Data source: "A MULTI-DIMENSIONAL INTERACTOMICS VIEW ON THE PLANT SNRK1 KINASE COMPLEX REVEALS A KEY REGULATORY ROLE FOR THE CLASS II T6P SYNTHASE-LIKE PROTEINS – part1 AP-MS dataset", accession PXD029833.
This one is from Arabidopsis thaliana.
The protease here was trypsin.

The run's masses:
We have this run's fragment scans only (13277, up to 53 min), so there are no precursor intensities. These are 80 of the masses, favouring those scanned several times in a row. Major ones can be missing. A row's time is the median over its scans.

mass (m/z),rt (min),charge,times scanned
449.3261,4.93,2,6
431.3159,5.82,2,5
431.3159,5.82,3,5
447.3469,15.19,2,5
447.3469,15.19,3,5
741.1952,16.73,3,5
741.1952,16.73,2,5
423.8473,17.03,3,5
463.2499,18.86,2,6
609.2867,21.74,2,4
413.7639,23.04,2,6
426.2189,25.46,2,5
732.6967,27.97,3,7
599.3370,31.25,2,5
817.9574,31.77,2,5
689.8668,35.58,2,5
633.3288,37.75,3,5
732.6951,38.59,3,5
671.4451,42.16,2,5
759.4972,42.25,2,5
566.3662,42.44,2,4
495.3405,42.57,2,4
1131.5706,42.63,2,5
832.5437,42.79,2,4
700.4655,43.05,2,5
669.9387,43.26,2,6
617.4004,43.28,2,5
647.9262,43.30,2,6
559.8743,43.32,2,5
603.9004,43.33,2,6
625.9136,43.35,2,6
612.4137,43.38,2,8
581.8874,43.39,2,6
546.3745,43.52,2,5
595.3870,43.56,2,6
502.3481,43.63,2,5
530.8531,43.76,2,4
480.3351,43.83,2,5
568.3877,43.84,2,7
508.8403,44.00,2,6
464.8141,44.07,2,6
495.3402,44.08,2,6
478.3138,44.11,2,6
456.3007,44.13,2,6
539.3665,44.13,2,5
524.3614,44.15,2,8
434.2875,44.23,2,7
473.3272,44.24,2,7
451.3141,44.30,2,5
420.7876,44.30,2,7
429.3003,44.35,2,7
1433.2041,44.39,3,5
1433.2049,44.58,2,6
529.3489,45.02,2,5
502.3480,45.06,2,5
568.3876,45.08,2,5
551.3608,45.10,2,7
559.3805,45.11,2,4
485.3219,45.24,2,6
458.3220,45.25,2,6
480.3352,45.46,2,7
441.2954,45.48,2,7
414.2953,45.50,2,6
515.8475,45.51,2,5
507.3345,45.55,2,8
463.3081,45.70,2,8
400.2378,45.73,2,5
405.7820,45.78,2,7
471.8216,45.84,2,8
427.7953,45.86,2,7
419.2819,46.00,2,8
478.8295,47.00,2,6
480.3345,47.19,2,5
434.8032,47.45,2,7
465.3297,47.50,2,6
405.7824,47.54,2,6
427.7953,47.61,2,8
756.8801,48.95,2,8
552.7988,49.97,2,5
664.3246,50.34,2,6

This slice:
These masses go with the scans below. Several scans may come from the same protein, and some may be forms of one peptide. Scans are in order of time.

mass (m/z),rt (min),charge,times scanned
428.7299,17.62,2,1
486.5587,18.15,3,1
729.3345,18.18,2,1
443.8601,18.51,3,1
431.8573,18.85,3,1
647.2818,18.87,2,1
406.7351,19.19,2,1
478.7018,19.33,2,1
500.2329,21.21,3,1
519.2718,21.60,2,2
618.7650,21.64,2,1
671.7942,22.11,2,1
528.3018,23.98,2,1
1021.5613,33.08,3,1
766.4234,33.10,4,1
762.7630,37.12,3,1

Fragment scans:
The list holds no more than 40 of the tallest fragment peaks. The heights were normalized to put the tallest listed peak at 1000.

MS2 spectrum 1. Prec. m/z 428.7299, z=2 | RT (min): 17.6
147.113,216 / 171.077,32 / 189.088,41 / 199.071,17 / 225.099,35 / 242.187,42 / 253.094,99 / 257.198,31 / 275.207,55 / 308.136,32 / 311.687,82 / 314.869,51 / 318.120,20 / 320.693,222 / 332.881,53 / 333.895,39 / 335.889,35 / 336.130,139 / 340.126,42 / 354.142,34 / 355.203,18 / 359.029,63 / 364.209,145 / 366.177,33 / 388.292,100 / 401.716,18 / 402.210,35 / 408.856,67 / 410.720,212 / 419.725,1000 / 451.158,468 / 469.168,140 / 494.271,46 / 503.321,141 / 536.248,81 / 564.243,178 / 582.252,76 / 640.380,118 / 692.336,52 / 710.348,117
Peak annotations: {"147.11": "y1", "275.21": "y2", "388.29": "y3", "503.32": "y4", "640.38": "y5", "320.69": "y5^2", "364.21": "y6^2", "354.14": "b3", "469.17": "b4", "582.25": "b5", "710.35": "b6", "257.20": "y2-18", "311.69": "y5-18^2", "355.20": "y6-18^2", "199.07": "b2-18", "336.13": "b3-18", "451.16": "b4-18", "564.24": "b5-18", "692.34": "b6-18", "189.09": "a2", "419.73": "precursor-18^2", "225.10": "internal SH", "242.19": "internal LK", "253.09": "internal HD", "340.13": "internal SHD", "366.18": "internal HDL", "494.27": "internal HDLK"}
Candidate: ESHDLKK
Posterior probability: 99%

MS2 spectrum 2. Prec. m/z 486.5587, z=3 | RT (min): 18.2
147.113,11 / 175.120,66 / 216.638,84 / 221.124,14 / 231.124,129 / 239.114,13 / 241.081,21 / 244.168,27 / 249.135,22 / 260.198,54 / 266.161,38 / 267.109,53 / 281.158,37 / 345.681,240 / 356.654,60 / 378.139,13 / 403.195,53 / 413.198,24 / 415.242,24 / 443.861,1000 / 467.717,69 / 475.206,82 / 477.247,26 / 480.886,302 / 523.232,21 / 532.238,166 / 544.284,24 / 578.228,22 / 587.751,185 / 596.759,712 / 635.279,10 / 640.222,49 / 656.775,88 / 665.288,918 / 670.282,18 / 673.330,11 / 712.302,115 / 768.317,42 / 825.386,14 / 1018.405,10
Peak annotations: {"175.12": "y1", "216.64": "y3^2", "281.16": "y4^2", "345.68": "y5^2", "403.20": "y6^2", "467.72": "y7^2", "532.24": "y8^2", "596.76": "y9^2", "665.29": "y10^2", "443.86": "y10^3", "266.16": "b2", "768.32": "b6", "415.24": "y3-17", "544.28": "y4-17", "673.33": "y5-17", "523.23": "y8-18^2", "587.75": "y9-18^2", "656.78": "y10-17^2", "249.14": "b2-17", "635.28": "b5-18", "480.89": "precursor-17^3", "239.11": "internal HE-28", "267.11": "internal HE"}
Candidate: KHEEEDEETRR
Posterior probability: 99%

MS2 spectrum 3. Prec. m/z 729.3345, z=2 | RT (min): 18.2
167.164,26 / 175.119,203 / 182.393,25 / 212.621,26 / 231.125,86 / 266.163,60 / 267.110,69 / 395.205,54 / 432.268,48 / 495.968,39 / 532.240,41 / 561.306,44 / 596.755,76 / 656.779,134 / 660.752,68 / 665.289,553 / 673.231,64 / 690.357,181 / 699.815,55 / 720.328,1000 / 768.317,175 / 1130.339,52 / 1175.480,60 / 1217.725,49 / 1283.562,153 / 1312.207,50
Same neutral mass as scan 2, at another charge and at about the same time. The peaks in common include scan 2's b2, b6, y1, y8^2, y9^2 and y10^2.
Peak annotations: {"175.12": "y1", "432.27": "y3", "561.31": "y4", "690.36": "y5", "532.24": "y8^2", "596.76": "y9^2", "665.29": "y10^2", "266.16": "b2", "395.21": "b3", "768.32": "b6", "1283.56": "b10", "1175.48": "y9-17", "656.78": "y10-17^2", "720.33": "precursor-18^2", "267.11": "internal HE"}
Candidate: KHEEEDEETRR
Posterior probability: 99%

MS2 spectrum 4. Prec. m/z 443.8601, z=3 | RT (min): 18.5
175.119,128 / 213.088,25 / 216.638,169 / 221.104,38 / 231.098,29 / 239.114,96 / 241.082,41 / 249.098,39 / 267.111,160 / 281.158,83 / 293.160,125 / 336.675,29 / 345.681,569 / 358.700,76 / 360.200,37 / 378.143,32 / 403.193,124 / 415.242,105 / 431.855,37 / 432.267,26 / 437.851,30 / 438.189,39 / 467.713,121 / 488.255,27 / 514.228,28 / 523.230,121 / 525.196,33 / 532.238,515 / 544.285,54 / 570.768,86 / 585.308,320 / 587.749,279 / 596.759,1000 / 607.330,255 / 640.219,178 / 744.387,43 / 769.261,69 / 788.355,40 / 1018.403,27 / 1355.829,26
Relative to scan 2, the neutral mass is about 128.10 Da lighter. Shared peaks include scan 2's y1, y3^2, y4^2, y5^2, y6^2, y7^2, y8^2 and y9^2. Moved by the same mass: scan 2's b6 to 640.22 (b5 here).
Peak annotations: {"175.12": "y1", "432.27": "y3", "216.64": "y3^2", "281.16": "y4^2", "345.68": "y5^2", "403.19": "y6^2", "467.71": "y7^2", "532.24": "y8^2", "596.76": "y9^2", "267.11": "b2", "525.20": "b4", "640.22": "b5", "769.26": "b6", "415.24": "y3-17", "544.29": "y4-17", "336.68": "y5-18^2", "788.36": "y6-17", "523.23": "y8-18^2", "587.75": "y9-18^2", "249.10": "b2-18", "378.14": "b3-18", "239.11": "a2", "437.85": "precursor-18^3", "438.19": "precursor-17^3", "213.09": "internal ET-18", "231.10": "internal ET"}
Candidate: HEEEDEETRR
Posterior probability: 99%

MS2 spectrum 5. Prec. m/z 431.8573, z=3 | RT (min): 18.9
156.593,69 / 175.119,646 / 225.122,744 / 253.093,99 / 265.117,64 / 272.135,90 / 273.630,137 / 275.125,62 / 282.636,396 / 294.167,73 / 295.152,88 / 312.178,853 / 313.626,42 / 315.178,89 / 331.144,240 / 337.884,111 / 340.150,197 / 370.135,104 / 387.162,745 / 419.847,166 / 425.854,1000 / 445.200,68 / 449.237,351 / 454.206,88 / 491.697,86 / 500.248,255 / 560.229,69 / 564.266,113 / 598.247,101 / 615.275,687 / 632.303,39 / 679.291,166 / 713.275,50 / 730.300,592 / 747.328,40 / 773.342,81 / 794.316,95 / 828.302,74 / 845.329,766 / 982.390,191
Peak annotations: {"175.12": "y1", "312.18": "y2", "156.59": "y2^2", "449.24": "y3", "225.12": "y3^2", "564.27": "y4", "282.64": "y4^2", "679.29": "y5", "340.15": "y5^2", "794.32": "y6", "454.21": "y7^2", "272.14": "b2", "387.16": "b3", "500.25": "b4", "615.28": "b5", "730.30": "b6", "845.33": "b7", "982.39": "b8", "491.70": "b8^2", "560.23": "b9^2", "294.17": "y2-18", "295.15": "y2-17", "273.63": "y4-18^2", "331.14": "y5-18^2", "445.20": "y7-18^2", "370.14": "b3-17", "598.25": "b5-17", "713.28": "b6-17", "828.30": "b7-17", "425.85": "precursor-18^3", "253.09": "internal DH", "275.13": "internal HH"}
Candidate: RDDLDDDHHR
Posterior probability: 99%

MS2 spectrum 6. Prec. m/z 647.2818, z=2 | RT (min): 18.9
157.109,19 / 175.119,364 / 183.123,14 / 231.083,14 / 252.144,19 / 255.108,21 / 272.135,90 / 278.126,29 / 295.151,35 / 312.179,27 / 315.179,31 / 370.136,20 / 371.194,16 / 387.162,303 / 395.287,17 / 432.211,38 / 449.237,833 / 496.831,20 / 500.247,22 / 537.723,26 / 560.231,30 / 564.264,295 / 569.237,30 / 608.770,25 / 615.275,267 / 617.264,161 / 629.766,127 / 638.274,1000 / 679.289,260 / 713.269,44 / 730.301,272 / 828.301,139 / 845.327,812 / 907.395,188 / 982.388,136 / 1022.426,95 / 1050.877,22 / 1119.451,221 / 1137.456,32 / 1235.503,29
The same neutral mass as scan 5, at another charge and at about the same time. Recurring here: scan 5's b7, b8, b9^2, y1, y2, y3, y4 and y5.
Peak annotations: {"175.12": "y1", "312.18": "y2", "449.24": "y3", "564.26": "y4", "679.29": "y5", "907.40": "y7", "1022.43": "y8", "1137.46": "y9", "569.24": "y9^2", "272.14": "b2", "387.16": "b3", "500.25": "b4", "615.28": "b5", "730.30": "b6", "845.33": "b7", "982.39": "b8", "1119.45": "b9", "560.23": "b9^2", "157.11": "y1-18", "295.15": "y2-17", "432.21": "y3-17", "255.11": "b2-17", "370.14": "b3-17", "713.27": "b6-17", "828.30": "b7-17", "638.27": "precursor-18^2"}
Candidate: RDDLDDDHHR
Posterior probability: 99%

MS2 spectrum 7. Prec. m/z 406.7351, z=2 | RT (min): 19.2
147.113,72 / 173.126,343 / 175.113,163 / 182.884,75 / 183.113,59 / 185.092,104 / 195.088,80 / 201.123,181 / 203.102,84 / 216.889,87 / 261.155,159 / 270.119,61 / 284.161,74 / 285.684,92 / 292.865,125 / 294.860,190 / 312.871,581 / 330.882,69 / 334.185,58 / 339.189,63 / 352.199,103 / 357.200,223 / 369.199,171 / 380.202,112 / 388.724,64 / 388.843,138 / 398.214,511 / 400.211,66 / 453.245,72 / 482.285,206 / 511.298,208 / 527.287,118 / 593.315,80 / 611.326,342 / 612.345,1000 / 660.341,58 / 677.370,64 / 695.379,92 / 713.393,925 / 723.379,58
Peak annotations: {"147.11": "y1", "261.16": "y3", "398.21": "y4", "511.30": "y5", "612.35": "y6", "713.39": "y7", "357.20": "y7^2", "201.12": "b2", "380.20": "y4-18", "695.38": "y7-18", "183.11": "b2-18", "284.16": "b3-18", "173.13": "a2", "185.09": "internal TT-18", "195.09": "internal HG", "203.10": "internal TT", "334.19": "internal TLH-18", "352.20": "internal TLH", "453.25": "internal TTLH"}
Candidate: VTTLHGGK
Posterior probability: 99%

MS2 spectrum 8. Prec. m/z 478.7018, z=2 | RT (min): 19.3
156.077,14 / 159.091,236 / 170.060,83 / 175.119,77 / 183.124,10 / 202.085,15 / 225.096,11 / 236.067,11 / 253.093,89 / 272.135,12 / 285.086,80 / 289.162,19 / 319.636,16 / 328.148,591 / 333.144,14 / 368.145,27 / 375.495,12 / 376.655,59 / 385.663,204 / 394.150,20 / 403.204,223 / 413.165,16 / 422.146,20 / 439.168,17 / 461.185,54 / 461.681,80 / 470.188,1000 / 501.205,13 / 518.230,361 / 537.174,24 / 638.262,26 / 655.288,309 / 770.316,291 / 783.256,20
Peak annotations: {"175.12": "y1", "289.16": "y2", "403.20": "y3", "518.23": "y4", "655.29": "y5", "328.15": "y5^2", "770.32": "y6", "385.66": "y6^2", "439.17": "b3", "272.14": "y2-17", "501.21": "y4-17", "638.26": "y5-17", "319.64": "y5-17^2", "376.66": "y6-18^2", "470.19": "precursor-17^2", "225.10": "internal DH-28", "253.09": "internal DH", "159.09": "W immonium"}
Candidate: WDHDNNR
Posterior probability: 99%

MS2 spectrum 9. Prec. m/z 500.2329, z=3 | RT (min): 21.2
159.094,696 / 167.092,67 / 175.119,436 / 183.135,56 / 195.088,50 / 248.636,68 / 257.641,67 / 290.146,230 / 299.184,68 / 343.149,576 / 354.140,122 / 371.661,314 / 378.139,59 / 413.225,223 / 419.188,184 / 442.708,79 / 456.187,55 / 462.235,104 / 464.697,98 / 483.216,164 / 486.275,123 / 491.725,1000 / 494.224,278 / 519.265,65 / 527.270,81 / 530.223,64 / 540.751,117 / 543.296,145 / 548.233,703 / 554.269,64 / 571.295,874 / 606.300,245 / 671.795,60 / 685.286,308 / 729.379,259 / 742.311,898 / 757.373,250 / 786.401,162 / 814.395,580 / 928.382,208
Peak annotations: {"175.12": "y1", "290.15": "y2", "419.19": "y3", "548.23": "y4", "685.29": "y5", "343.15": "y5^2", "742.31": "y6", "371.66": "y6^2", "928.38": "y7", "464.70": "y7^2", "671.80": "y12^2", "299.18": "b3", "413.23": "b4", "257.64": "b5^2", "571.30": "b6", "757.37": "b7", "814.40": "b8", "540.75": "b10^2", "530.22": "y4-18", "456.19": "y7-17^2", "248.64": "b5-18^2", "554.27": "b6-17", "543.30": "a6", "729.38": "a7", "786.40": "a8", "494.22": "precursor-18^3", "167.09": "internal GH-28", "195.09": "internal GH", "159.09": "W immonium"}
Candidate: RAANTGWGHEEDR
Posterior probability: 99%

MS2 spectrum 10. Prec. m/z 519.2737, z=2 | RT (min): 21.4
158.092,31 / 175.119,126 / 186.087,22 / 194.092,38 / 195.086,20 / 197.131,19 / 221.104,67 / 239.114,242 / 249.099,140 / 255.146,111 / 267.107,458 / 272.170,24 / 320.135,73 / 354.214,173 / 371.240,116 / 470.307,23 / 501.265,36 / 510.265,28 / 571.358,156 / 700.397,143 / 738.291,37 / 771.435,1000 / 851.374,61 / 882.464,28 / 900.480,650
Peak annotations: {"175.12": "y1", "371.24": "y3", "470.31": "y4", "571.36": "y5", "700.40": "y6", "771.44": "y7", "900.48": "y8", "267.11": "b2", "158.09": "y1-17", "354.21": "y3-17", "882.46": "y8-18", "249.10": "b2-18", "320.14": "b3-18", "239.11": "a2", "510.27": "precursor-18^2"}
Candidate: HEAETVPVR
Posterior probability: 99%

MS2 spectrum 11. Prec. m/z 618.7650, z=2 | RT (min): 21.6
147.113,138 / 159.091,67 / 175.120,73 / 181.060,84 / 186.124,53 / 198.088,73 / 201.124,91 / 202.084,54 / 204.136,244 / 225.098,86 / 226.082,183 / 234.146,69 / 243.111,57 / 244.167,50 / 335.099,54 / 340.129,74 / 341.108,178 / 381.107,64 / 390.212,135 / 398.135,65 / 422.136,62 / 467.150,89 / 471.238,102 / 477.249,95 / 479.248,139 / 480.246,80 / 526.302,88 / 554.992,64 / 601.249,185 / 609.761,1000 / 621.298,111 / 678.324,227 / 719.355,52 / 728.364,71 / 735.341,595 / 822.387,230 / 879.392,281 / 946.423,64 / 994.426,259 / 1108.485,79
Peak annotations: {"147.11": "y1", "204.14": "y2", "390.21": "y3", "477.25": "y4", "621.30": "y6", "678.32": "y7", "735.34": "y8", "822.39": "y9", "879.39": "y10", "994.43": "y11", "1108.49": "y12", "243.11": "b2", "186.12": "y2-18", "225.10": "b2-18", "226.08": "b2-17", "340.13": "b3-18", "341.11": "b3-17", "398.14": "b4-17", "609.76": "precursor-18^2", "202.08": "internal GSG", "159.09": "W immonium"}
Candidate: QNDGSGGGSSWGK
Posterior probability: 99%

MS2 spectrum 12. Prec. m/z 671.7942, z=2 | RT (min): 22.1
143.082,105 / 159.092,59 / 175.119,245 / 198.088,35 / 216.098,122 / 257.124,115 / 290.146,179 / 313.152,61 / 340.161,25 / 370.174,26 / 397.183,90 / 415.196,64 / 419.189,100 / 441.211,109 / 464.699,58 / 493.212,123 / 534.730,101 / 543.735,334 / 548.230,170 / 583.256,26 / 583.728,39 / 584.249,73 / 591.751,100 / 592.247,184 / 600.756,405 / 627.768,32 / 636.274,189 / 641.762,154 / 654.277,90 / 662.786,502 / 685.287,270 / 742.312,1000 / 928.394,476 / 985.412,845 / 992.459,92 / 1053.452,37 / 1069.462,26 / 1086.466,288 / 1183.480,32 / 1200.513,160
Relative to scan 9, this peptide measures about 156.10 Da lighter. Recurring here: scan 9's y1, y2, y3, y4, y5, y6, y7 and y7^2. Shifted by that mass: that scan's b3 to 143.08 (b2 here), b4 to 257.12 (b3 here), b6 to 415.20 (b5 here).
Peak annotations: {"175.12": "y1", "290.15": "y2", "419.19": "y3", "548.23": "y4", "685.29": "y5", "742.31": "y6", "928.39": "y7", "464.70": "y7^2", "985.41": "y8", "493.21": "y8^2", "1086.47": "y9", "543.74": "y9^2", "1200.51": "y10", "600.76": "y10^2", "636.27": "y11^2", "143.08": "b2", "257.12": "b3", "415.20": "b5", "1053.45": "b10", "534.73": "y9-18^2", "1183.48": "y10-17", "591.75": "y10-18^2", "592.25": "y10-17^2", "627.77": "y11-17^2", "340.16": "b4-18", "397.18": "b5-18", "583.26": "b6-18", "584.25": "b6-17", "662.79": "precursor-18^2", "198.09": "internal NT-18", "216.10": "internal NT", "159.09": "W immonium"}
Candidate: AANTGWGHEEDR
Posterior probability: 99%

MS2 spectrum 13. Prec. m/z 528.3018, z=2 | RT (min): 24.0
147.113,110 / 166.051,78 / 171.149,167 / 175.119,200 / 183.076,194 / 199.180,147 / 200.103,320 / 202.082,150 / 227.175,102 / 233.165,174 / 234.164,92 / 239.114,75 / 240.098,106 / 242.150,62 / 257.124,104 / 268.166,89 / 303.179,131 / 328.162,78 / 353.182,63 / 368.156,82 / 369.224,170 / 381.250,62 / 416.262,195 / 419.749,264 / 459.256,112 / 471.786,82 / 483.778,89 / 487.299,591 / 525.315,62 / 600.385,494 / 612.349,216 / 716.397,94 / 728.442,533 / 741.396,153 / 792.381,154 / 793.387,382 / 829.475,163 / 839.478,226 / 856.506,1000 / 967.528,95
Peak annotations: {"175.12": "y1", "303.18": "y2", "416.26": "y3", "487.30": "y4", "600.39": "y5", "728.44": "y6", "856.51": "y7", "200.10": "b2", "328.16": "b3", "839.48": "y7-17", "967.53": "y8-17", "183.08": "b2-17", "242.15": "internal QI", "257.12": "internal QQ"}
Candidate: AQQQIALQR
Posterior probability: 99%

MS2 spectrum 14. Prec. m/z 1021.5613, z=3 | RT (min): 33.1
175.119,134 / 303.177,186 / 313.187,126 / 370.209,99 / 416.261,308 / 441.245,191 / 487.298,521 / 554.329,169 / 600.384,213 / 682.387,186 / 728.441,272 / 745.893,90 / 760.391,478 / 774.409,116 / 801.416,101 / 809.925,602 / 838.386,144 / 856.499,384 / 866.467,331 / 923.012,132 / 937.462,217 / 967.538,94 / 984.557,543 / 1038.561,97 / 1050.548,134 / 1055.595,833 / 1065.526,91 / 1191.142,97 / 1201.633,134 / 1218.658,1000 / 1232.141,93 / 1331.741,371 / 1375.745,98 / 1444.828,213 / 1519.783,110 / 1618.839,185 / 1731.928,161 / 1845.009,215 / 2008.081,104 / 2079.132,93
Relative to scan 13, this peptide measures about 2007.07 Da heavier. Shared peaks include that scan's y1, y2, y3, y4, y5, y6 and y7.
Peak annotations: {"175.12": "y1", "303.18": "y2", "416.26": "y3", "487.30": "y4", "600.38": "y5", "728.44": "y6", "856.50": "y7", "984.56": "y8", "1055.60": "y9", "1218.66": "y10", "1331.74": "y11", "1444.83": "y12", "1191.14": "y20^2", "1375.75": "y24^2", "313.19": "b3", "370.21": "b4", "441.25": "b5", "554.33": "b6", "682.39": "b7", "1519.78": "b14", "760.39": "b14^2", "1618.84": "b15", "809.93": "b15^2", "1731.93": "b16", "866.47": "b16^2", "1845.01": "b17", "923.01": "b17^2", "2008.08": "b18", "1232.14": "b22^2", "967.54": "y8-17", "1038.56": "y9-17", "1201.63": "y10-17", "801.42": "b15-17^2"}
Candidate: AIQGAIQPKPEQEEVLLYAQQQIALQR
Posterior probability: 99%

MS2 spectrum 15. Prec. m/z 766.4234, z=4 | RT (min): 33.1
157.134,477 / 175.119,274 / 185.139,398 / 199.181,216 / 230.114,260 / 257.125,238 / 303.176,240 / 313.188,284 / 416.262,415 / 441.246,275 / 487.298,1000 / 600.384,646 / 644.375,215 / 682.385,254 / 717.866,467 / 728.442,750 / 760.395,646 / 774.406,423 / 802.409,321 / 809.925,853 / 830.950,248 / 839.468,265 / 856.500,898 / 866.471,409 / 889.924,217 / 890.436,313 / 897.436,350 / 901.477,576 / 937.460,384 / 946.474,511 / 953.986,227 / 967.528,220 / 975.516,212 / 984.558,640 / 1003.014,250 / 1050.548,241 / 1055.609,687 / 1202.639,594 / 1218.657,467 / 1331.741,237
Same neutral mass as scan 14, in a different charge state and at about the same time. Recurring here: that scan's y4, y5, y6, y7, y8, y9, y10 and y11.
Peak annotations: {"175.12": "y1", "303.18": "y2", "416.26": "y3", "487.30": "y4", "600.38": "y5", "728.44": "y6", "856.50": "y7", "984.56": "y8", "1055.61": "y9", "1218.66": "y10", "1331.74": "y11", "313.19": "b3", "441.25": "b5", "682.39": "b7", "760.40": "b14^2", "809.93": "b15^2", "866.47": "b16^2", "839.47": "y7-17", "967.53": "y8-17", "157.13": "a2", "257.13": "internal QQ"}
Candidate: AIQGAIQPKPEQEEVLLYAQQQIALQR
Posterior probability: 99%

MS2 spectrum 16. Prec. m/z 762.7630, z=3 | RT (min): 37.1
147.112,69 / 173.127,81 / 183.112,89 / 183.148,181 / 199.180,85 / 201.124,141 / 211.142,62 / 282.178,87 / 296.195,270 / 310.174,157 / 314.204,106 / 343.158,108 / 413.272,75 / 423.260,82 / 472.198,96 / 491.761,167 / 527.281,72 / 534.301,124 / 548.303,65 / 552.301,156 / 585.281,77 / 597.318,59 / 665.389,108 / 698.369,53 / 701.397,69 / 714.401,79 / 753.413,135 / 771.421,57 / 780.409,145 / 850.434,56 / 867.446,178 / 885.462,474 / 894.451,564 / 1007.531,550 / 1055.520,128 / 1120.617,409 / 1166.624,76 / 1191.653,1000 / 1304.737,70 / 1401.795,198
Peak annotations: {"147.11": "y1", "310.17": "y2", "423.26": "y3", "552.30": "y4", "665.39": "y5", "780.41": "y6", "894.45": "y7", "1007.53": "y8", "1120.62": "y9", "1191.65": "y10", "1304.74": "y11", "1401.80": "y12", "701.40": "y12^2", "201.12": "b2", "314.20": "b3", "413.27": "b4", "714.40": "b7", "771.42": "b8", "885.46": "b9", "1166.62": "b12", "183.11": "b2-18", "296.20": "b3-18", "597.32": "b6-18", "753.41": "b8-18", "867.45": "b9-18", "173.13": "a2", "183.15": "internal PI-28", "211.14": "internal PI", "282.18": "internal PIA", "343.16": "internal LND", "472.20": "internal NDIE"}
Candidate: VTLVDSVGNPIAILNDIEIYK
Posterior probability: 99%

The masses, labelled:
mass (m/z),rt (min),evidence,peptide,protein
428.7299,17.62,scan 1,ESHDLKK,U2AF65B
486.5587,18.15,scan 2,KHEEEDEETRR,At3g47120
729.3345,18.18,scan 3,KHEEEDEETRR,At3g47120
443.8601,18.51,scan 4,HEEEDEETRR,At3g47120
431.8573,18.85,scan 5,RDDLDDDHHR,U2AF65B
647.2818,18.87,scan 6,RDDLDDDHHR,U2AF65B
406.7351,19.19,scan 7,VTTLHGGK,RH21
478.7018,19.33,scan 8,WDHDNNR,a variant or close relative of At3g47120
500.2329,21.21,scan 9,RAANTGWGHEEDR,At3g47120
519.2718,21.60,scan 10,HEAETVPVR,a variant or close relative of APS4
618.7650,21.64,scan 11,QNDGSGGGSSWGK,RDM3
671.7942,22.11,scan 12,AANTGWGHEEDR,At3g47120
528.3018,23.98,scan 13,AQQQIALQR,U2AF65B
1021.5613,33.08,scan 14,AIQGAIQPKPEQEEVLLYAQQQIALQR,U2AF65B
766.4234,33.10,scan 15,AIQGAIQPKPEQEEVLLYAQQQIALQR,U2AF65B
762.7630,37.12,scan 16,VTLVDSVGNPIAILNDIEIYK,APS4

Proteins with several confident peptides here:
- Scans 1, 5, 6, 13, 14 and 15: 4 peptides of Splicing factor U2af large subunit B (U2AF65B, Q8L716). These scans cover residues 38-44, 119-128 and 451-477 of its 589 residues.
- Scans 2, 3, 4, 8, 9 and 12: 5 peptides of Zinc finger CCCH domain-containing protein 42 (At3g47120, Q9SD61) or of its close relatives.
- Scans 10 and 16: 2 peptides of ATP sulfurylase 4, chloroplastic (APS4, Q9S7D8) or of its close relatives.